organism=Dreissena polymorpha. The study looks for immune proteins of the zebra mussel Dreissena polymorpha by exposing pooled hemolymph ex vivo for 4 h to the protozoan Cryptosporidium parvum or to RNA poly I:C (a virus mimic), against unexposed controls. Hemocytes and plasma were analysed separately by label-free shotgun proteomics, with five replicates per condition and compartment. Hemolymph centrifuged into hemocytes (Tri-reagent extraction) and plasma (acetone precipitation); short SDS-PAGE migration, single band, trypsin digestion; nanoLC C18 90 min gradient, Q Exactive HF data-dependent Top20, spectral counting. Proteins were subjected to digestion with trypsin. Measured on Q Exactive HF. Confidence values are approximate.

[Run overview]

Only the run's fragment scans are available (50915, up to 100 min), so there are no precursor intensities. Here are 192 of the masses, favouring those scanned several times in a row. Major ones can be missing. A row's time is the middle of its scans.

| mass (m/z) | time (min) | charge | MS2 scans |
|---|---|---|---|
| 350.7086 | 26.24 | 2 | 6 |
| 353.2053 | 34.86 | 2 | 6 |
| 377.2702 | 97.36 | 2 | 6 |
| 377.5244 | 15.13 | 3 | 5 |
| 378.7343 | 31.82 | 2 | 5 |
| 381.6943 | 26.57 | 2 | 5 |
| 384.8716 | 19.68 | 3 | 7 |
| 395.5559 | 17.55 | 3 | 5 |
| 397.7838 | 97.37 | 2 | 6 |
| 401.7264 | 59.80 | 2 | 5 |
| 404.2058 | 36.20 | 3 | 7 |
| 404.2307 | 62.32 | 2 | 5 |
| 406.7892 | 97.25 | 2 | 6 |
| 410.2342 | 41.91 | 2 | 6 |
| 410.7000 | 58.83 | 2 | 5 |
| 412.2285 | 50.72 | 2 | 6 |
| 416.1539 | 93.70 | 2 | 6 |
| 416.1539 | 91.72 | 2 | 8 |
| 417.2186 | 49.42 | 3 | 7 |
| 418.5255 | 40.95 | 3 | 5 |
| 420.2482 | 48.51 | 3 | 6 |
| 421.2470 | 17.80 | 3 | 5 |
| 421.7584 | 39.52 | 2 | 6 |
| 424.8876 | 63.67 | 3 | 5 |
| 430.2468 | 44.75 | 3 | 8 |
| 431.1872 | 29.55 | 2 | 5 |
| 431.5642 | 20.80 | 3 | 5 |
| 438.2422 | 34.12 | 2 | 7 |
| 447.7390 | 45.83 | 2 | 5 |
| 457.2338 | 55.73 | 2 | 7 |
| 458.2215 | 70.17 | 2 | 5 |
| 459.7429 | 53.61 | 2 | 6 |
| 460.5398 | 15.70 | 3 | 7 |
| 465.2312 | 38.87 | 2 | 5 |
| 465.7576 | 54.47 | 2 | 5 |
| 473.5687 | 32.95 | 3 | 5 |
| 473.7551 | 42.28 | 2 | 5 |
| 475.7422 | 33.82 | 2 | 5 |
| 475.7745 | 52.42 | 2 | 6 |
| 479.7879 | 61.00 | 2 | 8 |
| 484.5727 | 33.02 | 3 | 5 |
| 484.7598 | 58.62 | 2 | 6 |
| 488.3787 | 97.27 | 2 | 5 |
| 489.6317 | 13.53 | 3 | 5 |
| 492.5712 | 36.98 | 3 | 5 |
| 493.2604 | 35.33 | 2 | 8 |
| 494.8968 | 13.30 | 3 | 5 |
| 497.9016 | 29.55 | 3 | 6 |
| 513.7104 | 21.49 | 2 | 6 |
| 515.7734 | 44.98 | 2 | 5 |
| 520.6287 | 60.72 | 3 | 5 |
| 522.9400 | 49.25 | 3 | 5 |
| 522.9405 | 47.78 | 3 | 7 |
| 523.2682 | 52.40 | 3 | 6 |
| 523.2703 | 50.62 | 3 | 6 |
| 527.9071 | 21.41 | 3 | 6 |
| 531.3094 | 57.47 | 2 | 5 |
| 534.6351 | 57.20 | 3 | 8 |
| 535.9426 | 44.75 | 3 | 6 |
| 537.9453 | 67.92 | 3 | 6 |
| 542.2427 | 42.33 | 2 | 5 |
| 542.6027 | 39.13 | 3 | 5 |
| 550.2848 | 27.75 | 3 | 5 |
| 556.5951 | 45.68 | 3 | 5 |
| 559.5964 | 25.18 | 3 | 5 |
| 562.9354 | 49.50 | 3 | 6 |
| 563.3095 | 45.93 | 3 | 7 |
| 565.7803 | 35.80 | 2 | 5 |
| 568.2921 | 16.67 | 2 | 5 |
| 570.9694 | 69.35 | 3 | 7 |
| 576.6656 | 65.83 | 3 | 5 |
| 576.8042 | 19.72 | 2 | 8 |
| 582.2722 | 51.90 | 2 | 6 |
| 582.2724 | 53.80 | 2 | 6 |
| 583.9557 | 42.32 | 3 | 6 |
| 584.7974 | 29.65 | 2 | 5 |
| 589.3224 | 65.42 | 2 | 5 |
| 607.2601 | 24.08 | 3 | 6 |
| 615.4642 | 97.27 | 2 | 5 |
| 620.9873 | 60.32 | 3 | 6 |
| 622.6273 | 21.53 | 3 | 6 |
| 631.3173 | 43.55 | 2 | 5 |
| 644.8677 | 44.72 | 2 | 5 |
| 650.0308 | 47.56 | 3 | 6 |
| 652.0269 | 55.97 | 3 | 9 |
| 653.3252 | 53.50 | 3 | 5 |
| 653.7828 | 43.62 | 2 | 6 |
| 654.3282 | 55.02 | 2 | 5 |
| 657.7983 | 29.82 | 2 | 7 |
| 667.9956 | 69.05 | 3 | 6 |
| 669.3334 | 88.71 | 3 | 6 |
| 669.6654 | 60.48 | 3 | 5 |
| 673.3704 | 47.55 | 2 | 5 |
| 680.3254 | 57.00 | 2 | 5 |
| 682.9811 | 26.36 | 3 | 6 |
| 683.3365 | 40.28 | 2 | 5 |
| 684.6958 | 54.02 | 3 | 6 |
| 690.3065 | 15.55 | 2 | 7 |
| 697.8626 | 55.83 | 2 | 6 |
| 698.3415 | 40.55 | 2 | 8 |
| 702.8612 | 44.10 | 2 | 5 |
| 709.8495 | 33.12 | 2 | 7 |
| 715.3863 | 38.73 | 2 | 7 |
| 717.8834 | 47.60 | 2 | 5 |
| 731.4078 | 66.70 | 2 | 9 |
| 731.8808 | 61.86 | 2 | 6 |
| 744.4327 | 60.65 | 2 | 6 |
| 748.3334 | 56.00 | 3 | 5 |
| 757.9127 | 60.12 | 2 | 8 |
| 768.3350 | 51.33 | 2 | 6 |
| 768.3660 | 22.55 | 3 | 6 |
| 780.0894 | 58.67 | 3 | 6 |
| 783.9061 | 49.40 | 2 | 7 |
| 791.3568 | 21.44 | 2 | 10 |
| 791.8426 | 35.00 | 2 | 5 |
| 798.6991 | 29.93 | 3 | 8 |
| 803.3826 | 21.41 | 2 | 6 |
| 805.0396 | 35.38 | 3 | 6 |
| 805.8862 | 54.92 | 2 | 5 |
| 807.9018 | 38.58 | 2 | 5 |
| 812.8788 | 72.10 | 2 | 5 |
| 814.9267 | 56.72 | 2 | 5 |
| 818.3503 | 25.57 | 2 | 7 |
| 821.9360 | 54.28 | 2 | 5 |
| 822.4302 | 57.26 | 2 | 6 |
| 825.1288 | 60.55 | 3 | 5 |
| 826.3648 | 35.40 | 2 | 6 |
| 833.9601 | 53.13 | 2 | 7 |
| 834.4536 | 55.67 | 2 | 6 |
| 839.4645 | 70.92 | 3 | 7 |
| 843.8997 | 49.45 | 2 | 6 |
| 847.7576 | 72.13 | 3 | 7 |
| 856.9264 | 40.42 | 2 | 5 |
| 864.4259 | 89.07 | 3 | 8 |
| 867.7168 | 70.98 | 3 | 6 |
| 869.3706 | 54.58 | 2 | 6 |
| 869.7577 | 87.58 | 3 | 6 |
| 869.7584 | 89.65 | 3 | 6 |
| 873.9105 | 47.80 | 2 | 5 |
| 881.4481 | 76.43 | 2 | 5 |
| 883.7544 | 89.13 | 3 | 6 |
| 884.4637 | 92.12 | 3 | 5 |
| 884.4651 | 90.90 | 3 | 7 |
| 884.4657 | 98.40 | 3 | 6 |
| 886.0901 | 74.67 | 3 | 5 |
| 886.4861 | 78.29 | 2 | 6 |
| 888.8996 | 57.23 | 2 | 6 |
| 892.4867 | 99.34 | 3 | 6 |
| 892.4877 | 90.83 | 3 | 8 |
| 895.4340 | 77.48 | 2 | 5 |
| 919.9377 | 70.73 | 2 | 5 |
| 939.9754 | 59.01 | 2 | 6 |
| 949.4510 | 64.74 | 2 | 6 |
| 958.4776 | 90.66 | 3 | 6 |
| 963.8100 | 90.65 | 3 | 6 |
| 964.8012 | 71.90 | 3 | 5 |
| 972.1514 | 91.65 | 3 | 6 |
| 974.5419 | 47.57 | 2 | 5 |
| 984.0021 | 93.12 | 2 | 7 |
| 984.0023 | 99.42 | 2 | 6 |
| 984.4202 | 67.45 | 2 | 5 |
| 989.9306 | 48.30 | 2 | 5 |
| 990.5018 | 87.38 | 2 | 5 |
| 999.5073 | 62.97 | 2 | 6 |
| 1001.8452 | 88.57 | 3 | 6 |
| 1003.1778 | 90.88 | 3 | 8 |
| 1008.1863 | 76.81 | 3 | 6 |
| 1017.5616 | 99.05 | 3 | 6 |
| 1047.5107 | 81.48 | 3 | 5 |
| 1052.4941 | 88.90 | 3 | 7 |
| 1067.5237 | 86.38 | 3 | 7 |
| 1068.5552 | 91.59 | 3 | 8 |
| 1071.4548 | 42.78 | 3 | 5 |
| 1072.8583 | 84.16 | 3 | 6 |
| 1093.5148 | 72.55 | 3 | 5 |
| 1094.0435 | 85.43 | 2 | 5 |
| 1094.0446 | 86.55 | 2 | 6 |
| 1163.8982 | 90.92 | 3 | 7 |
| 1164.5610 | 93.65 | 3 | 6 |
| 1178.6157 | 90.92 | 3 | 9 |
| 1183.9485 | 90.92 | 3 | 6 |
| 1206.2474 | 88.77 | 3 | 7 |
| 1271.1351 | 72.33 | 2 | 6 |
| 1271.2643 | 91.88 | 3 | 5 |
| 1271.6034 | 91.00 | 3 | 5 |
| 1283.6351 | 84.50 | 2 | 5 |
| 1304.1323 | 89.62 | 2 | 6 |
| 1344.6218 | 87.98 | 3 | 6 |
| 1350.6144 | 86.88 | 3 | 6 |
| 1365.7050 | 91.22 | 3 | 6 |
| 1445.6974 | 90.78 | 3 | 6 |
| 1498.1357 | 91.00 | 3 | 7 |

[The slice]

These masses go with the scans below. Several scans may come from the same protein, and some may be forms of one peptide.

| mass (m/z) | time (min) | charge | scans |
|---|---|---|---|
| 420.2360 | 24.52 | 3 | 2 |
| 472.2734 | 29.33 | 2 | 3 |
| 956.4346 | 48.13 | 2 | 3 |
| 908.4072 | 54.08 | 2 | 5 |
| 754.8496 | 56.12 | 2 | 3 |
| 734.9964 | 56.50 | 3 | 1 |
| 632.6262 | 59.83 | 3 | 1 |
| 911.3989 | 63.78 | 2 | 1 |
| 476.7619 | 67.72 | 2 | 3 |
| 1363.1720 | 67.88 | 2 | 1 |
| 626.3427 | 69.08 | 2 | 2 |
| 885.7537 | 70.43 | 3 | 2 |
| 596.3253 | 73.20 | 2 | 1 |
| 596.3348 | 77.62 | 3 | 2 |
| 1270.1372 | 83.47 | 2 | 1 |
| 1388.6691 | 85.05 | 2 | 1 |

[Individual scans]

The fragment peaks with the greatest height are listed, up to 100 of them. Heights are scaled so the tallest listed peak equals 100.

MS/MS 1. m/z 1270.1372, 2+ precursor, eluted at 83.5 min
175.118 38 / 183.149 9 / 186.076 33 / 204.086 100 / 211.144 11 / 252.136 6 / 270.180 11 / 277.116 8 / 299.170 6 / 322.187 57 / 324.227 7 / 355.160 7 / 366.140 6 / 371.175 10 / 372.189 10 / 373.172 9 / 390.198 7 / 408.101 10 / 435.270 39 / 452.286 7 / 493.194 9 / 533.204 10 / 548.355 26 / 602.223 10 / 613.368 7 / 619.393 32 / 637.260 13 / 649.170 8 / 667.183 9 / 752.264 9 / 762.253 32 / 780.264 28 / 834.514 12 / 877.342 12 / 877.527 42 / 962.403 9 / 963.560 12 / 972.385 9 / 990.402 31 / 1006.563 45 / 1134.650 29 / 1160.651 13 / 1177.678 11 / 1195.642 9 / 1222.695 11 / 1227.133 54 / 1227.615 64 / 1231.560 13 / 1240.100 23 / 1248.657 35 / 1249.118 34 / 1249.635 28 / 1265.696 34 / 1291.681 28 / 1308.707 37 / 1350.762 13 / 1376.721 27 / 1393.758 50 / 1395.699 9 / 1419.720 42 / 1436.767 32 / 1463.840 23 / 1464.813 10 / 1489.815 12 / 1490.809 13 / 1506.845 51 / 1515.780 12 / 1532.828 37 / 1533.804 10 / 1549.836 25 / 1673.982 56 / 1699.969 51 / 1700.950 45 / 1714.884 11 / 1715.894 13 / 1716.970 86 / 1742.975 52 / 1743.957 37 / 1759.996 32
First choice: LGSDC[Carbamidomethyl]SC[Carbamidomethyl]PILQMK[hydroxyisobutyryl]ESKALIFR
Confidence: 0.65
Ions assigned: 175.118 is y1; 322.187 is y2; 324.227 is int. PIL; 355.160 is b4-H2O; 371.175 is int. C[Carbamidomethyl]PI; 373.172 is b4; 408.101 is int. C[Carbamidomethyl]SC[Carbamidomethyl]; 435.270 is y3; 452.286 is int. PILQ; 533.204 is b5; 548.355 is y4; 602.223 is b6-H2O; 619.393 is y5; 752.264 is a7; 762.253 is b7-H2O; 780.264 is b7; 834.514 is y7; 962.403 is a9; 963.560 is y8; 972.385 is b9-H2O; 990.402 is b9; 1160.651 is y9-NH3; 1177.678 is y9; 1231.560 is b11; 1436.767 is y11; 1532.828 is y12-NH3; 1742.975 is y14-NH3; 1759.996 is y14

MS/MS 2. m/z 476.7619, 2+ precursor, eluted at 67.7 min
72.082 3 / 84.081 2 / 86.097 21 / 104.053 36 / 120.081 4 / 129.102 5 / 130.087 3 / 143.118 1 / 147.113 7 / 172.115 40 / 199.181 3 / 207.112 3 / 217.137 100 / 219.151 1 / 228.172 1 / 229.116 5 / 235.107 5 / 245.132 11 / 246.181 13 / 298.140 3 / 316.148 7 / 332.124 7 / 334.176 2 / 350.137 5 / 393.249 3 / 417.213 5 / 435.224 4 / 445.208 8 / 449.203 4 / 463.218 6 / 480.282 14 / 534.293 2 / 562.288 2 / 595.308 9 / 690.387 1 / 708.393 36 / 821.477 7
First choice: MILDSFVK
Confidence: 0.99
Ions assigned: 72.082 is immonium V; 84.081 is immonium K-NH3; 86.097 is immonium L/I; 104.053 is immonium M; 120.081 is immonium F; 129.102 is y1-H2O; 130.087 is y1-NH3; 147.113 is y1; 207.112 is int. SF-CO; 217.137 is a2; 228.172 is y2-H2O; 229.116 is int. LD; 235.107 is int. SF; 245.132 is b2; 246.181 is y2; 298.140 is int. LDS-H2O; 316.148 is int. LDS; 332.124 is int. DSF-H2O; 334.176 is int. SFV; 350.137 is int. DSF; 393.249 is y3; 449.203 is int. DSFV; 463.218 is int. LDSF; 480.282 is y4; 595.308 is y5; 690.387 is y6-H2O; 708.393 is y6; 821.477 is y7

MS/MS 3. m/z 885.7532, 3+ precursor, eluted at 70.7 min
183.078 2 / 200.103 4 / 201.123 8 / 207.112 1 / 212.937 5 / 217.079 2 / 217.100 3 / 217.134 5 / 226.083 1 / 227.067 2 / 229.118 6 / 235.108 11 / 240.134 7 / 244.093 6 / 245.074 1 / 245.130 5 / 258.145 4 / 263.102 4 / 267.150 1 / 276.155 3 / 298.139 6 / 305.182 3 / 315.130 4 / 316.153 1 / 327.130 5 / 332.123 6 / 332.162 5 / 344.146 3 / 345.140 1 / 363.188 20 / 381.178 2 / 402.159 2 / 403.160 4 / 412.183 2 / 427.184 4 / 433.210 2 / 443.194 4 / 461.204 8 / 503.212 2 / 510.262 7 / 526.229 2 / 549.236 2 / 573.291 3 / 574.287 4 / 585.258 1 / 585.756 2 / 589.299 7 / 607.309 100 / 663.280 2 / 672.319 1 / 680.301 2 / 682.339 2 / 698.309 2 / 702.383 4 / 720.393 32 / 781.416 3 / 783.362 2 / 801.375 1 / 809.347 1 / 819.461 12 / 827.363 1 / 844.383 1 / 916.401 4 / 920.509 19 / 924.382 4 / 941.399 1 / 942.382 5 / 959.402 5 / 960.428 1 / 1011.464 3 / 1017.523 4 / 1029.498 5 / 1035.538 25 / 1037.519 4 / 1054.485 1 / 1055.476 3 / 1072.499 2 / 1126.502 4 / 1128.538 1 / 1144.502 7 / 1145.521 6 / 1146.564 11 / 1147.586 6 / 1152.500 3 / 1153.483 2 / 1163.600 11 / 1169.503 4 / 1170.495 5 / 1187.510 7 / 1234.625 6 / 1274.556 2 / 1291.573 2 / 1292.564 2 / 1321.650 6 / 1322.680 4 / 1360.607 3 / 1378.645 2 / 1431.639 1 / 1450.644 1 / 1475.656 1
First choice: EKGDNK[Carbamyl]EDIDFSAQDTVLPFSEK
Confidence: 0.90
Ions assigned: 200.103 is int. AQ; 201.123 is int. TV; 207.112 is int. FS-CO; 217.134 is int. PF-CO; 229.118 is int. DI; 235.108 is int. FS; 240.134 is b2-H2O; 244.093 is int. QD; 245.130 is int. PF; 258.145 is b2; 263.102 is int. DF; 276.155 is y2; 298.139 is b3-NH3; 315.130 is int. AQD; 316.153 is int. DTV; 327.130 is int. QDT-H2O; 332.162 is int. PFS; 344.146 is int. DID; 345.140 is int. QDT; 363.188 is y3; 402.159 is int. SAQD; 412.183 is b4-H2O; 461.204 is int. PFSE; 510.262 is y4; 526.229 is b5-H2O; 573.291 is y10-H2O^2; 585.258 is b10-H2O^2; 585.756 is b10-NH3^2; 589.299 is y5-H2O; 607.309 is y5; 698.309 is b6-NH3; 702.383 is y6-H2O; 720.393 is y6; 819.461 is y7; 827.363 is b7-NH3; 844.383 is b7; 920.509 is y8; 941.399 is b8-H2O; 942.382 is b8-NH3; 959.402 is b8; 1017.523 is y9-H2O; 1035.538 is y9; 1054.485 is b9-H2O; 1055.476 is b9-NH3; 1072.499 is b9; 1146.564 is y10-NH3; 1163.600 is y10; 1169.503 is b10-H2O; 1170.495 is b10-NH3; 1187.510 is b10; 1234.625 is y11; 1321.650 is y12; 1475.656 is b13-NH3

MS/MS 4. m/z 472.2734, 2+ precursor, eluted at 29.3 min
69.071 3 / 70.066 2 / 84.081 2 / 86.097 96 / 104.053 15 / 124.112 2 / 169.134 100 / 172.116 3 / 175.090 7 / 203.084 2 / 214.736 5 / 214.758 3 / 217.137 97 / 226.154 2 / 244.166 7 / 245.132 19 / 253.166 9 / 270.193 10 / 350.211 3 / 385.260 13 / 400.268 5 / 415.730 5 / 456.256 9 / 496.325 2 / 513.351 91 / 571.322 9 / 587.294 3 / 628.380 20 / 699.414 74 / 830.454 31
First choice: IMADLRPK
Confidence: 0.99
Ions assigned: 70.066 is immonium P; 84.081 is immonium K-NH3; 86.097 is immonium L/I; 104.053 is immonium M; 175.090 is int. MA-CO; 203.084 is int. MA; 217.137 is a2; 226.154 is y2-H2O; 244.166 is y2; 245.132 is b2; 270.193 is int. LR; 350.211 is y6^2; 400.268 is y3; 415.730 is y7^2; 456.256 is int. ADLR; 496.325 is y4-NH3; 513.351 is y4; 628.380 is y5; 699.414 is y6; 830.454 is y7

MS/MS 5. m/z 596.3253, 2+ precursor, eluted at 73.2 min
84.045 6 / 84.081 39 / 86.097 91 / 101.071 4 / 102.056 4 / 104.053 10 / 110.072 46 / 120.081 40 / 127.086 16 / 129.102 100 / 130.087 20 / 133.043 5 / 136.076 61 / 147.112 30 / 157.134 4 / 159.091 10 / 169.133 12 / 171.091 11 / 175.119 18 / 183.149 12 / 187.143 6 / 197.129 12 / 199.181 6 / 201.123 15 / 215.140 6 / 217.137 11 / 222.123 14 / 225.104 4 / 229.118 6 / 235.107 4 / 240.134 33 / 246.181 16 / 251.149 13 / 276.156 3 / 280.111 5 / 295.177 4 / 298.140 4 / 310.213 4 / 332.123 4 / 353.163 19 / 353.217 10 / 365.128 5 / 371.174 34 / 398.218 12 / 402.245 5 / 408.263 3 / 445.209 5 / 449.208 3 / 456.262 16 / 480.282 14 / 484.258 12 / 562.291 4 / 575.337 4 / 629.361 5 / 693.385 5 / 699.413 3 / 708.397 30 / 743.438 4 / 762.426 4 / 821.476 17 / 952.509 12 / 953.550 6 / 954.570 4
Relative to scan 2, this peptide measures about 239.13 Da heavier. Recurring here: that scan's y1, y2, y4, y6 and y7. Shifted by that mass: scan 2's b2 to 484.258 (b4 here).
First choice: [Gln->pyro-Glu]-QKMILDSFVK
Confidence: 0.99
Ions assigned: 84.045 is a1; 84.081 is immonium K-NH3; 86.097 is immonium L/I; 101.071 is immonium Q; 104.053 is immonium M; 120.081 is immonium F; 129.102 is y1-H2O; 130.087 is y1-NH3; 147.112 is y1; 201.123 is int. LD-CO; 222.123 is b2-H2O; 229.118 is int. LD; 235.107 is int. SF; 240.134 is b2; 246.181 is y2; 353.163 is b3-H2O; 371.174 is b3; 456.262 is a4; 480.282 is y4; 484.258 is b4; 708.397 is y6; 821.476 is y7; 952.509 is y8

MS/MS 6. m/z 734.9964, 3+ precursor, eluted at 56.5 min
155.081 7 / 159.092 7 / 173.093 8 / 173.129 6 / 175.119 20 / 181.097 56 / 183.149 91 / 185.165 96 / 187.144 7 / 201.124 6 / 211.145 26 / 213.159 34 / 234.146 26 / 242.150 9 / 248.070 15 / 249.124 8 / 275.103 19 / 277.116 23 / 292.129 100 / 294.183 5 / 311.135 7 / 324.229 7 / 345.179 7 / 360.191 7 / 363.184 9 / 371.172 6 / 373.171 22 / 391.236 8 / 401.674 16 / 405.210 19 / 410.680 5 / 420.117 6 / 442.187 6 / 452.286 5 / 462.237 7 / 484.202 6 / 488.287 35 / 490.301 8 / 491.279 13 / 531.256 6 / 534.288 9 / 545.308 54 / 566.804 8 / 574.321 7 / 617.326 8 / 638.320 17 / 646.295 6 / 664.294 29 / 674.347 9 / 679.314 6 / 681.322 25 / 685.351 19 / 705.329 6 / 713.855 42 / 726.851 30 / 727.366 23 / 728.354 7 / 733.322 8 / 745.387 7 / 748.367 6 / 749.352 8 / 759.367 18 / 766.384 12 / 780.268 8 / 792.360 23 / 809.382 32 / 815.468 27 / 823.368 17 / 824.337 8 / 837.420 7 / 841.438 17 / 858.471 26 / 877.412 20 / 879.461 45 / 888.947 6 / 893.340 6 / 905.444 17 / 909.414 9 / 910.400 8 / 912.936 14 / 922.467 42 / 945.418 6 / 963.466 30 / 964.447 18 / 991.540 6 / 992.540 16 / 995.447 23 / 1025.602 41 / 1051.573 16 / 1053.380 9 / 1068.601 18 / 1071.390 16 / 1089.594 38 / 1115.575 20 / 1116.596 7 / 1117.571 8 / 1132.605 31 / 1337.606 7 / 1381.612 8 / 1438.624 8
First choice: none found

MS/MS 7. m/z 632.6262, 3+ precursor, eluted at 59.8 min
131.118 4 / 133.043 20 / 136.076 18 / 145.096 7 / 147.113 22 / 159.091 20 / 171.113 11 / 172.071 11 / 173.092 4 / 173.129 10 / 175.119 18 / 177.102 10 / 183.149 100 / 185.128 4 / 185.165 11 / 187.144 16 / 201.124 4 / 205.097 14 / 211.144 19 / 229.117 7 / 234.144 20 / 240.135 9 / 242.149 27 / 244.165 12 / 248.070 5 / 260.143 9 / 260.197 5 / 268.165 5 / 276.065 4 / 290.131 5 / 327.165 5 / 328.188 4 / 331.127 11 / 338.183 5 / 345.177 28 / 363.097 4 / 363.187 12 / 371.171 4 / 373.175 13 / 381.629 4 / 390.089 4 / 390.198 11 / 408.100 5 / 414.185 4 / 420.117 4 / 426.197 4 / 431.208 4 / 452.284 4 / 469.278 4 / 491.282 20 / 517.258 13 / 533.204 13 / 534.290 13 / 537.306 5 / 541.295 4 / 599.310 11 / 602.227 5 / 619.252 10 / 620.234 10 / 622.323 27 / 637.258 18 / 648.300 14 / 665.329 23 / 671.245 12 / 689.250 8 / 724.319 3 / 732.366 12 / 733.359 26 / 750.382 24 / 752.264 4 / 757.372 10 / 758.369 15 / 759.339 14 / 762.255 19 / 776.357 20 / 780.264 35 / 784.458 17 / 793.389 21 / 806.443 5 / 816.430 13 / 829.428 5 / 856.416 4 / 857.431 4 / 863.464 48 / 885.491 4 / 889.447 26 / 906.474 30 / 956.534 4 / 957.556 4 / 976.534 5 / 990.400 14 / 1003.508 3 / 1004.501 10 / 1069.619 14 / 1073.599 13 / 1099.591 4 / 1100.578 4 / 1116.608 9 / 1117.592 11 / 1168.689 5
First choice: LGSDC[Carbamidomethyl]SC[Carbamidomethyl]PILQMK[Carbamyl]ESK
Confidence: 0.90
Ions assigned: 133.043 is immonium C(cam); 147.113 is y1; 171.113 is b2; 173.092 is y3-H2O^2; 234.144 is y2; 240.135 is b3-H2O; 345.177 is y3-H2O; 363.097 is int. SDC[Carbamidomethyl]; 363.187 is y3; 373.175 is b4; 390.089 is int. C[Carbamidomethyl]SC[Carbamidomethyl]-H2O; 408.100 is int. C[Carbamidomethyl]SC[Carbamidomethyl]; 420.117 is int. GSDC[Carbamidomethyl]; 431.208 is int. QMK[Carbamyl]; 452.284 is int. PILQ; 517.258 is y4-NH3; 533.204 is b5; 534.290 is y4; 602.227 is b6-H2O; 620.234 is b6; 648.300 is y5-NH3; 665.329 is y5; 762.255 is b7-H2O; 776.357 is y6-NH3; 780.264 is b7; 793.389 is y6; 889.447 is y7-NH3; 906.474 is y7; 990.400 is b9; 1099.591 is y9-NH3; 1116.608 is y9

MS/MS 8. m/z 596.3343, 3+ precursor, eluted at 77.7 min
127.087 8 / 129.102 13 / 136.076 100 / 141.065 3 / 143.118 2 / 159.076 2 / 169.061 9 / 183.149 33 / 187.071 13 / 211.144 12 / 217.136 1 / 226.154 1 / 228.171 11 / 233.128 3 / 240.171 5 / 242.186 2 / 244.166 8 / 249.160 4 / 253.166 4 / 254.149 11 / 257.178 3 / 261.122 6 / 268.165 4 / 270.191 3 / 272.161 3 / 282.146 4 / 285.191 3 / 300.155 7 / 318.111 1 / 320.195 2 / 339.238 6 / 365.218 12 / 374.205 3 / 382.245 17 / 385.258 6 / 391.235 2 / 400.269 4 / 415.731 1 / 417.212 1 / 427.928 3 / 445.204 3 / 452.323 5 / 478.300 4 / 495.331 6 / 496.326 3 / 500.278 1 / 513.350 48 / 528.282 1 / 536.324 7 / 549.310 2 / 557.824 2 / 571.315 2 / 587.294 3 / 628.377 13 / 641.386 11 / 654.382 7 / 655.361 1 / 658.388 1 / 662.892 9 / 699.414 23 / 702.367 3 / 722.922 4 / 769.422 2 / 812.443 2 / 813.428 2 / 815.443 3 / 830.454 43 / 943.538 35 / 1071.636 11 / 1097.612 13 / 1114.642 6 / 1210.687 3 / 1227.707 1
Relative to scan 4, this peptide measures about 843.45 Da heavier. The peaks in common include scan 4's y2, y3, y4, y5, y6, y7 and y7^2.
First choice: EGIYPIK[Carbamyl]IMADLRPK
Confidence: 0.90
Ions assigned: 129.102 is y1-H2O; 136.076 is immonium Y; 159.076 is a2; 169.061 is b2-H2O; 183.149 is int. PI-CO; 187.071 is b2; 211.144 is int. PI; 226.154 is y2-H2O; 233.128 is int. YP-CO; 244.166 is y2; 257.178 is y4^2; 261.122 is int. YP; 270.191 is int. LR; 272.161 is a3; 282.146 is b3-H2O; 285.191 is int. IK[Carbamyl]; 300.155 is b3; 318.111 is int. MAD; 374.205 is int. IYP; 382.245 is int. PIK[Carbamyl]; 400.269 is y3; 415.731 is y7^2; 445.204 is b4-H2O; 495.331 is int. PIK[Carbamyl]I; 496.326 is y4-NH3; 513.350 is y4; 549.310 is y9-NH3^2; 557.824 is y9^2; 628.377 is y5; 654.382 is y11-NH3^2; 662.892 is y11^2; 699.414 is y6; 812.443 is y7-H2O; 813.428 is y7-NH3; 830.454 is y7; 943.538 is y8; 1097.612 is y9-NH3; 1114.642 is y9; 1210.687 is y10-NH3

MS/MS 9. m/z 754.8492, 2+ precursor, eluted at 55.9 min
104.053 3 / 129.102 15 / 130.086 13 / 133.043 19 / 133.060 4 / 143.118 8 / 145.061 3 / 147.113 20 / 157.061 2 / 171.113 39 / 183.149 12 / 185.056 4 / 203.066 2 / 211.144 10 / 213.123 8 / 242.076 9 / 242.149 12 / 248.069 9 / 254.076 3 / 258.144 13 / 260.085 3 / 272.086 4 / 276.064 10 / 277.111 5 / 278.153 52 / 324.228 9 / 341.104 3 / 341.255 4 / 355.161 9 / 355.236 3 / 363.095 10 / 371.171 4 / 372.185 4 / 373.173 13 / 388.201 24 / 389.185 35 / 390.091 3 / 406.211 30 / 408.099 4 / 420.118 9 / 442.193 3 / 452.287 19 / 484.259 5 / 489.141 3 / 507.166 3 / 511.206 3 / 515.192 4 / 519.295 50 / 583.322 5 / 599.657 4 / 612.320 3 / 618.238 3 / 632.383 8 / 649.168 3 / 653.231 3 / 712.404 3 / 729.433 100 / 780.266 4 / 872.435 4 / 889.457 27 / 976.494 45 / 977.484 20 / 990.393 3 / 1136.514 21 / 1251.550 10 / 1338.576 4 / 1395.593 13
Relative to scan 7, the neutral mass is about 387.17 Da lighter. The peaks in common include scan 7's b2, b4, b7, b9 and y1. Shifted by that mass: that scan's y5 to 278.153 (y2 here), y6 to 406.211 (y3 here), y7 to 519.295 (y4 here), y9 to 729.433 (y6 here).
First choice: LGSDC[Carbamidomethyl]SC[Carbamidomethyl]PILQMK
Confidence: 0.99
Ions assigned: 104.053 is immonium M; 129.102 is y1-H2O; 130.086 is y1-NH3; 133.043 is immonium C(cam); 143.118 is a2; 145.061 is int. GS; 147.113 is y1; 171.113 is b2; 183.149 is int. PI-CO; 185.056 is int. SD-H2O; 203.066 is int. SD; 211.144 is int. PI; 242.076 is int. GSD-H2O; 242.149 is int. LQ; 248.069 is int. C[Carbamidomethyl]S; 258.144 is b3; 260.085 is int. GSD; 276.064 is int. DC[Carbamidomethyl]; 278.153 is y2; 324.228 is int. PIL; 355.161 is b4-H2O; 355.236 is int. ILQ; 363.095 is int. SDC[Carbamidomethyl]; 373.173 is b4; 388.201 is y3-H2O; 389.185 is y3-NH3; 390.091 is int. C[Carbamidomethyl]SC[Carbamidomethyl]-H2O; 406.211 is y3; 408.099 is int. C[Carbamidomethyl]SC[Carbamidomethyl]; 420.118 is int. GSDC[Carbamidomethyl]; 452.287 is int. PILQ; 484.259 is int. C[Carbamidomethyl]PIL; 515.192 is b5-H2O; 519.295 is y4; 632.383 is y5; 712.404 is y6-NH3; 729.433 is y6; 780.266 is b7; 872.435 is y7-NH3; 889.457 is y7; 976.494 is y8; 990.393 is b9; 1136.514 is y9; 1251.550 is y10; 1338.576 is y11; 1395.593 is y12

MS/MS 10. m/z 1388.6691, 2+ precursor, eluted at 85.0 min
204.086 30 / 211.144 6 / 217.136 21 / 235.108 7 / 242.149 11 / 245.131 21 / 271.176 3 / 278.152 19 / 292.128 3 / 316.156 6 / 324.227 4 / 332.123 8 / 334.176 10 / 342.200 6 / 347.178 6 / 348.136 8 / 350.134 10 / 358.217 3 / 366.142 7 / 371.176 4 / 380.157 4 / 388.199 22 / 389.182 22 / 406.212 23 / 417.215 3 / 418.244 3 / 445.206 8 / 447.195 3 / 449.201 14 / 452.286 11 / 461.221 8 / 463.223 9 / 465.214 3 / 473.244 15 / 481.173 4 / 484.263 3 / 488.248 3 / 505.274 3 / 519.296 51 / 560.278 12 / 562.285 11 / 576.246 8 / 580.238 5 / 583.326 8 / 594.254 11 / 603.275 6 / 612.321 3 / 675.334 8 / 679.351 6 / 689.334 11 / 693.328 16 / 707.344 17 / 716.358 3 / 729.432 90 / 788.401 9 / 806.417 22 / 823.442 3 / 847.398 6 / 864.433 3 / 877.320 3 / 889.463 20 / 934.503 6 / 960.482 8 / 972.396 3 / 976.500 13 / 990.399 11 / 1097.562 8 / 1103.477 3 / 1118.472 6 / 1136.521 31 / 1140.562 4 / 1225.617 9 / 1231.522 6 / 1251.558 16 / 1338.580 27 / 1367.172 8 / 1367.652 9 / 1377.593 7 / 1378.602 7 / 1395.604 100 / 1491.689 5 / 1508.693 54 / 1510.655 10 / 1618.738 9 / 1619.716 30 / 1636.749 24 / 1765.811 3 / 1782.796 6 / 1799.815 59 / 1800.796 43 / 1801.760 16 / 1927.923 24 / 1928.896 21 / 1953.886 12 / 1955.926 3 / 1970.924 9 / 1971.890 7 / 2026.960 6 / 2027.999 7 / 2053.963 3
First choice: unidentified

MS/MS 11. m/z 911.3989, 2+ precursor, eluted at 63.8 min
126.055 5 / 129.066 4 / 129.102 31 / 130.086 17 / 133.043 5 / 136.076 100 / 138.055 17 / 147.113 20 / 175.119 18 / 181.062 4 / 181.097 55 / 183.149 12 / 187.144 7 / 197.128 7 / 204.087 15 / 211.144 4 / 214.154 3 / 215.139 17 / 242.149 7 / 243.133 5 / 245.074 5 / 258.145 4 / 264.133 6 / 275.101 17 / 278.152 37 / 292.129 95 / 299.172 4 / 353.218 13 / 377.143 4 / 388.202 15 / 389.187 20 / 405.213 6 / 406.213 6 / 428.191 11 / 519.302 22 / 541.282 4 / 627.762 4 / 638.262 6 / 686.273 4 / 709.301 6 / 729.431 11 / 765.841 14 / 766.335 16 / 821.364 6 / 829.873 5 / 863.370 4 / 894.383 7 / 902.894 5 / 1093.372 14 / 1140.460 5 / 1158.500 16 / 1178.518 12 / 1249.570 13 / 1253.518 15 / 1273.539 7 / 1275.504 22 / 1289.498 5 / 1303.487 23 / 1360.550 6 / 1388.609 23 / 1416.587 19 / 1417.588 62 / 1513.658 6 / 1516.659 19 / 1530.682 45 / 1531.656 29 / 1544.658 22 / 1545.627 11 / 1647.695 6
Compared with scan 9, this peptide measures about 313.10 Da heavier. Recurring here: scan 9's y1, y2, y3, y4 and y6. Moved by the same mass: that scan's b4 to 686.273 (b6 here), b7 to 1093.372 (b9 here), b9 to 1303.487 (b11 here).
First choice: YQLGSDC[Carbamidomethyl]SC[Carbamidomethyl]PILQMK + a sodium ion in place of a proton (+21.982 Da) (site open)
Confidence: 0.90
Ions assigned: 129.102 is y1-H2O; 130.086 is y1-NH3; 133.043 is immonium C(cam); 136.076 is immonium Y; 147.113 is y1; 183.149 is int. PI-CO; 211.144 is int. PI; 214.154 is int. QL-CO; 242.149 is int. QL; 258.145 is int. LGS; 264.133 is a2; 275.101 is b2-NH3; 278.152 is y2; 292.129 is b2; 299.172 is int. QLG; 388.202 is y3-H2O; 389.187 is y3-NH3; 405.213 is b3; 406.213 is y3; 519.302 is y4; 686.273 is b6; 709.301 is y12^2; 729.431 is y6; 765.841 is y13^2; 821.364 is y14-NH3^2; 829.873 is y14^2; 902.894 is parent-NH3^2; 1093.372 is b9; 1273.539 is y10; 1275.504 is a11; 1303.487 is b11; 1360.550 is y11; 1416.587 is b12; 1417.588 is y12; 1513.658 is y13-NH3; 1516.659 is a13; 1530.682 is y13; 1544.658 is b13

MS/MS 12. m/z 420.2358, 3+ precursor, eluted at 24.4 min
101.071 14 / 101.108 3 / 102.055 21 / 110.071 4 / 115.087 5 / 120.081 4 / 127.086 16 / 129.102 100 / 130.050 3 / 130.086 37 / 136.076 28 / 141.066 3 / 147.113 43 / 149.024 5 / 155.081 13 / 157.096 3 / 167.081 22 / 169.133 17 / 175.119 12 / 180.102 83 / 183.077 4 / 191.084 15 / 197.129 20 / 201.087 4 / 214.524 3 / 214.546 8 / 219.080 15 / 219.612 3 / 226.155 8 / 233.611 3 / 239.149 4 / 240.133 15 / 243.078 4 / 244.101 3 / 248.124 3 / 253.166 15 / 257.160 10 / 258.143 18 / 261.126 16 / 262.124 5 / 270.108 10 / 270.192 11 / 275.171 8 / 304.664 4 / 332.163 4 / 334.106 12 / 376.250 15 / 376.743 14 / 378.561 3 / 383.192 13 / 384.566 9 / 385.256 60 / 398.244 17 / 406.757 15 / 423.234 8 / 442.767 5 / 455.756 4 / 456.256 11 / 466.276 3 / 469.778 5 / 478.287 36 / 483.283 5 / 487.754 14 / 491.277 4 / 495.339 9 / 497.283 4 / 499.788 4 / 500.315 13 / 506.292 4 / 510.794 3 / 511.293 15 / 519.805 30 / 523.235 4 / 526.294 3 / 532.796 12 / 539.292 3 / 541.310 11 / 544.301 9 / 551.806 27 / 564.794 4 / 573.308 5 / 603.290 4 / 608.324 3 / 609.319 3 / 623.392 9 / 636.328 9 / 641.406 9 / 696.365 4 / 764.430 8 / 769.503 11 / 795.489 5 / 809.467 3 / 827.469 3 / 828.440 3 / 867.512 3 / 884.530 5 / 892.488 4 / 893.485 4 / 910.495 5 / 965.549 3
First choice: no peptide assigned

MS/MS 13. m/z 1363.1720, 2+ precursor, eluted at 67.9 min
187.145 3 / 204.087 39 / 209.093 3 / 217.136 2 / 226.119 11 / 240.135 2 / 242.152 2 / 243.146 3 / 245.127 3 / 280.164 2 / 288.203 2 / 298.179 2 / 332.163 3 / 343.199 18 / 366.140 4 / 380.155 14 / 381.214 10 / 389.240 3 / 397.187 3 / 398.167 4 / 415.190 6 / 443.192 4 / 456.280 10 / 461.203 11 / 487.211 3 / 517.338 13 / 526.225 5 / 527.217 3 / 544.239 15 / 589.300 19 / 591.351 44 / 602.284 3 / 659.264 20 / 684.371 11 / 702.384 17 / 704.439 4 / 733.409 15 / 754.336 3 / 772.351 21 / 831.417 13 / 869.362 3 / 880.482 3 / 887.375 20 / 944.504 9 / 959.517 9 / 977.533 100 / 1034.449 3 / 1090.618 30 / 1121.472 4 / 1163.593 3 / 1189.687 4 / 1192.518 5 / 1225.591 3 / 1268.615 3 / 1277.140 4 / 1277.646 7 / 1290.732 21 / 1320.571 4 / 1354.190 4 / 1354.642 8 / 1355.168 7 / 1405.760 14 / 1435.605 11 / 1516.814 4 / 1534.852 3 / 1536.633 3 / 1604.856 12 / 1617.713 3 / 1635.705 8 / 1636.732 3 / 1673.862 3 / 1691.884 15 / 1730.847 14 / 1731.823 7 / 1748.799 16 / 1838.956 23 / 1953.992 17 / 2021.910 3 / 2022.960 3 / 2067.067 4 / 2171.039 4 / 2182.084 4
First choice: GDNKEDIDFSAQDTVLPFSEKLEK
Confidence: 0.90
Ions assigned: 217.136 is int. PF-CO; 243.146 is int. NK; 245.127 is int. PF; 332.163 is int. PFS; 389.240 is y3; 397.187 is b4-H2O; 398.167 is b4-NH3; 415.190 is b4; 461.203 is int. PFSE; 517.338 is y4; 526.225 is b5-H2O; 527.217 is b5-NH3; 544.239 is b5; 589.300 is int. PFSEK; 659.264 is b6; 702.384 is int. PFSEKL; 733.409 is y6; 754.336 is b7-H2O; 772.351 is b7; 869.362 is b8-H2O; 880.482 is y7; 887.375 is b8; 959.517 is y8-H2O; 977.533 is y8; 1034.449 is b9; 1090.618 is y9; 1121.472 is b10; 1189.687 is y10; 1192.518 is b11; 1225.591 is b22^2; 1268.615 is y22-NH3^2; 1277.140 is y22^2; 1277.646 is y22^2+i; 1290.732 is y11; 1320.571 is b12; 1354.642 is parent-NH3^2; 1405.760 is y12; 1435.605 is b13; 1536.633 is b14; 1604.856 is y14; 1617.713 is b15-H2O; 1635.705 is b15; 1673.862 is y15-H2O; 1691.884 is y15; 1748.799 is b16; 1838.956 is y16; 1953.992 is y17; 2067.067 is y18; 2182.084 is y19

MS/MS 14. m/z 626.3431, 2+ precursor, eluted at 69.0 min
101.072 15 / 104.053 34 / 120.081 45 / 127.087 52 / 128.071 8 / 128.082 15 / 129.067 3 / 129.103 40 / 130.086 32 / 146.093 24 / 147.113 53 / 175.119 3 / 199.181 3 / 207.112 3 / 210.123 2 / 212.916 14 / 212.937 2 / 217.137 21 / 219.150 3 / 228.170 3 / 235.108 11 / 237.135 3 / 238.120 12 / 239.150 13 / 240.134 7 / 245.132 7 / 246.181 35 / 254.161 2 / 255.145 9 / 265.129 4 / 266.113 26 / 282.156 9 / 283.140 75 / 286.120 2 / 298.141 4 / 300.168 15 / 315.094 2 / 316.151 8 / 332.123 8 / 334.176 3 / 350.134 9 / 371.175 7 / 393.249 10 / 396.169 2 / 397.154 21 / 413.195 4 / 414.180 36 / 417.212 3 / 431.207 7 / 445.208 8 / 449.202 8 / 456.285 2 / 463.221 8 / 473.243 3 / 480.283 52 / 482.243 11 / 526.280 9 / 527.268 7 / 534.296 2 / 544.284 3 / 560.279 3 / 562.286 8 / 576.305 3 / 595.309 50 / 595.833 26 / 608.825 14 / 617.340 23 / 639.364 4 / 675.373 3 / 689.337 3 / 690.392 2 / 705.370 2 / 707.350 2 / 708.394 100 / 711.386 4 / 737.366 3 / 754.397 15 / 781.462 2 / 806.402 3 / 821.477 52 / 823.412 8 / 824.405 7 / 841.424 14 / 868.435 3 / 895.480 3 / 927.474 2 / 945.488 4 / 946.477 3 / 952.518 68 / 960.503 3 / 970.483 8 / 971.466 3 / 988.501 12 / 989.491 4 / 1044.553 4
Compared with scan 5, this peptide measures about 60.04 Da heavier. Recurring here: scan 5's y1, y2, y4, y6, y7 and y8. Moved by the same mass: scan 5's b2 to 300.168, b3 to 431.207.
First choice: QK[Carbamyl]MILDSFVK
Confidence: 0.90
Ions assigned: 101.072 is a1; 104.053 is immonium M; 120.081 is immonium F; 129.103 is y1-H2O; 130.086 is y1-NH3; 147.113 is y1; 207.112 is int. SF-CO; 217.137 is int. MI-CO; 228.170 is y2-H2O; 235.108 is int. SF; 245.132 is int. MI; 246.181 is y2; 282.156 is b2-H2O; 283.140 is b2-NH3; 298.141 is int. LDS-H2O; 300.168 is b2; 316.151 is int. LDS; 332.123 is int. DSF-H2O; 334.176 is int. SFV; 350.134 is int. DSF; 393.249 is y3; 413.195 is b3-H2O; 414.180 is b3-NH3; 431.207 is b3; 449.202 is int. DSFV; 463.221 is int. LDSF; 473.243 is int. MILD; 480.283 is y4; 526.280 is b4-H2O; 527.268 is b4-NH3; 595.309 is y5; 617.340 is parent-H2O^2; 639.364 is b5-H2O; 708.394 is y6; 754.397 is b6-H2O; 821.477 is y7; 841.424 is b7-H2O; 952.518 is y8; 988.501 is b8-H2O

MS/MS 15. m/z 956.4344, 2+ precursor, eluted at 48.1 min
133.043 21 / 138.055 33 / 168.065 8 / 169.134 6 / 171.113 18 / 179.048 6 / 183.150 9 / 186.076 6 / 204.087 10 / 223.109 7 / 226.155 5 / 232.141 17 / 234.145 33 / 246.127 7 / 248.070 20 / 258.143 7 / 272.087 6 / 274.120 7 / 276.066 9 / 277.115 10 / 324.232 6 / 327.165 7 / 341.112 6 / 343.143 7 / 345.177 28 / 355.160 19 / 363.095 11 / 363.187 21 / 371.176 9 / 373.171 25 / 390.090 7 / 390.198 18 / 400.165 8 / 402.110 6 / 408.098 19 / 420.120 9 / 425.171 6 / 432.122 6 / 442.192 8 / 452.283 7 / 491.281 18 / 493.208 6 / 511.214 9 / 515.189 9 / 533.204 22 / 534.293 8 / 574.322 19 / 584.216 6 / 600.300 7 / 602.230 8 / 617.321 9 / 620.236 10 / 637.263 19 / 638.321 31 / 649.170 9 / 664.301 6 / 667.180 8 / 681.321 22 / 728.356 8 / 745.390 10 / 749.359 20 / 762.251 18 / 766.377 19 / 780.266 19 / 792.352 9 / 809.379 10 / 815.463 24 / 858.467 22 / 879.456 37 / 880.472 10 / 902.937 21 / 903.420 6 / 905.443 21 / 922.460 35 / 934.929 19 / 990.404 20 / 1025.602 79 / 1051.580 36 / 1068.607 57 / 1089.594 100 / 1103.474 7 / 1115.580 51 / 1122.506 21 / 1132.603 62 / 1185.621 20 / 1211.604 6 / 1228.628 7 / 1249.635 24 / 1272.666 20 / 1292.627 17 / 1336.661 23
Relative to scan 7, this peptide measures about 16.00 Da heavier. Recurring here: that scan's b4, b5, b6, b7, b9, y2, y3 and y4. Moved by the same mass: that scan's y5 to 681.321, y6 to 809.379, y7 to 922.460, y9 to 1132.603.
First choice: LGSDC[Carbamidomethyl]SC[Carbamidomethyl]PILQM[Oxidation]K[Carbamyl]ESK
Confidence: 0.90
Ions assigned: 133.043 is immonium C(cam); 171.113 is b2; 234.145 is y2; 258.143 is b3; 345.177 is y3-H2O; 355.160 is b4-H2O; 363.095 is int. SDC[Carbamidomethyl]; 363.187 is y3; 371.176 is int. C[Carbamidomethyl]PI; 373.171 is b4; 390.090 is int. C[Carbamidomethyl]SC[Carbamidomethyl]-H2O; 408.098 is int. C[Carbamidomethyl]SC[Carbamidomethyl]; 420.120 is int. GSDC[Carbamidomethyl]; 452.283 is int. PILQ; 515.189 is b5-H2O; 533.204 is b5; 534.293 is y4; 602.230 is b6-H2O; 617.321 is y5-CH4SO; 620.236 is b6; 664.301 is y5-NH3; 681.321 is y5; 762.251 is b7-H2O; 780.266 is b7; 792.352 is y6-NH3; 809.379 is y6; 858.467 is y7-CH4SO; 905.443 is y7-NH3; 922.460 is y7; 990.404 is b9; 1068.607 is y9-CH4SO; 1103.474 is b10; 1115.580 is y9-NH3; 1132.603 is y9; 1228.628 is y10-CH4SO; 1292.627 is y10

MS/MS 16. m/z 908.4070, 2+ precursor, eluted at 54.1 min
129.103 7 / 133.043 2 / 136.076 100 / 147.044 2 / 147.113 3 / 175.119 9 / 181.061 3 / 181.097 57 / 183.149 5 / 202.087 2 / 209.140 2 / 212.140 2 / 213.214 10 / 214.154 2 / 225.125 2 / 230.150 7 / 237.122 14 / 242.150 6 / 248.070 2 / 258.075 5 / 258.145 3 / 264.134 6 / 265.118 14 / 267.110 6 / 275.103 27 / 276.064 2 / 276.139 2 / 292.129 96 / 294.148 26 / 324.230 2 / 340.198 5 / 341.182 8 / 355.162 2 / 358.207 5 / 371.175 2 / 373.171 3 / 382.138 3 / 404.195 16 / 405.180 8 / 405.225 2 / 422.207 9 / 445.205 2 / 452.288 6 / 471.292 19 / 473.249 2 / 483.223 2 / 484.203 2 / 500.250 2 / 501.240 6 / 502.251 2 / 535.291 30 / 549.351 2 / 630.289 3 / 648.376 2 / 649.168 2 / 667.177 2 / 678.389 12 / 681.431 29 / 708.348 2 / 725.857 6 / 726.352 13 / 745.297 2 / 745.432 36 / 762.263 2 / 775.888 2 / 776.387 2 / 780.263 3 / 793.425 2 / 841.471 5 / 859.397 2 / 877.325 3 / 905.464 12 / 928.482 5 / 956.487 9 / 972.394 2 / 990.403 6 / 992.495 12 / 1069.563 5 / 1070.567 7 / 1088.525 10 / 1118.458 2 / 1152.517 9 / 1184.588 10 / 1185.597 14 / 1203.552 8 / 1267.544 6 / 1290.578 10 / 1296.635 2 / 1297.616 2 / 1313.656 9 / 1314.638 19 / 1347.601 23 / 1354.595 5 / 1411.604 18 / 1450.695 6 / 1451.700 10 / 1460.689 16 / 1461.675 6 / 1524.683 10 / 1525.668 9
Against scan 11, this peptide measures about 5.98 Da lighter. Shared peaks include that scan's b2 and y1. Moved by the same mass: scan 11's y10 to 1267.544, y11 to 1354.595, y12 to 1411.604, y13 to 1524.683.
First choice: YQLGSDC[Carbamidomethyl]SC[Carbamidomethyl]PILQM[Oxidation]K
Confidence: 0.99
Ions assigned: 129.103 is y1-H2O; 133.043 is immonium C(cam); 136.076 is immonium Y; 147.113 is y1; 214.154 is int. QL-CO; 230.150 is y2-CH4SO; 242.150 is int. QL; 248.070 is int. C[Carbamidomethyl]S; 258.145 is int. LGS; 264.134 is a2; 275.103 is b2-NH3; 276.064 is int. DC[Carbamidomethyl]; 276.139 is y2-H2O; 292.129 is b2; 294.148 is y2; 324.230 is int. PIL; 358.207 is y3-CH4SO; 371.175 is int. C[Carbamidomethyl]PI; 373.171 is int. LGSD; 404.195 is y3-H2O; 405.180 is y3-NH3; 422.207 is y3; 445.205 is b4-NH3; 452.288 is int. PILQ; 471.292 is y4-CH4SO; 535.291 is y4; 648.376 is y5; 681.431 is y6-CH4SO; 745.432 is y6; 905.464 is y7; 992.495 is y8; 1088.525 is y9-CH4SO; 1152.517 is y9; 1203.552 is y10-CH4SO; 1267.544 is y10; 1290.578 is y11-CH4SO; 1347.601 is y12-CH4SO; 1354.595 is y11; 1411.604 is y12; 1460.689 is y13-CH4SO; 1524.683 is y13

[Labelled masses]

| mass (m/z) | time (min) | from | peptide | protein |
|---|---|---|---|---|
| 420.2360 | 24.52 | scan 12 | unlabelled | - |
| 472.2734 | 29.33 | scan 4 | IMADLRPK | Alpha-2-macroglobulin (A0A9D4K7I7) |
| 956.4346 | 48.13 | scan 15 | LGSDC[Carbamidomethyl]SC[Carbamidomethyl]PILQM[Oxidation]K[Carbamyl]ESK | Alpha-2-macroglobulin (A0A9D4K7I7) |
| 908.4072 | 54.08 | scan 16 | YQLGSDC[Carbamidomethyl]SC[Carbamidomethyl]PILQM[Oxidation]K | Alpha-2-macroglobulin (A0A9D4K7I7) |
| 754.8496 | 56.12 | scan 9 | LGSDC[Carbamidomethyl]SC[Carbamidomethyl]PILQMK | Alpha-2-macroglobulin (A0A9D4K7I7) |
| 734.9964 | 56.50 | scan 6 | unlabelled | - |
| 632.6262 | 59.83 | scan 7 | LGSDC[Carbamidomethyl]SC[Carbamidomethyl]PILQMK[Carbamyl]ESK | Alpha-2-macroglobulin (A0A9D4K7I7) |
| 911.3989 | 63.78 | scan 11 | YQLGSDC[Carbamidomethyl]SC[Carbamidomethyl]PILQMK plus a sodium ion in place of a proton (+21.982 Da), site not determined | Alpha-2-macroglobulin (A0A9D4K7I7) |
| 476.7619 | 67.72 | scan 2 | MILDSFVK | Alpha-2-macroglobulin (A0A9D4K7I7) |
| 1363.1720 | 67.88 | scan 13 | GDNKEDIDFSAQDTVLPFSEKLEK | Alpha-2-macroglobulin (A0A9D4K7I7) |
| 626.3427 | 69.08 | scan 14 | QK[Carbamyl]MILDSFVK | Alpha-2-macroglobulin (A0A9D4K7I7) |
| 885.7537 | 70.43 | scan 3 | EKGDNK[Carbamyl]EDIDFSAQDTVLPFSEK | Alpha-2-macroglobulin (A0A9D4K7I7) |
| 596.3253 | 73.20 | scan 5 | [Gln->pyro-Glu]-QKMILDSFVK | Alpha-2-macroglobulin (A0A9D4K7I7) |
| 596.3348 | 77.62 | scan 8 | EGIYPIK[Carbamyl]IMADLRPK | Alpha-2-macroglobulin (A0A9D4K7I7) |
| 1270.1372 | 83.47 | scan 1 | LGSDC[Carbamidomethyl]SC[Carbamidomethyl]PILQMK[hydroxyisobutyryl]ESKALIFR (uncertain) | Alpha-2-macroglobulin (A0A9D4K7I7), if the peptide is right |
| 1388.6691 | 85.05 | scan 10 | unlabelled | - |

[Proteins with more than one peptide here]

- Scans 2, 3, 4, 5, 7, 8, 9, 11, 13, 14, 15 and 16: 9 peptides of Alpha-2-macroglobulin (DPMN_107739, A0A9D4K7I7). These scans cover residues 1672-1714 and 1720-1745 of its 1786 residues. Scan 1 may belong here too.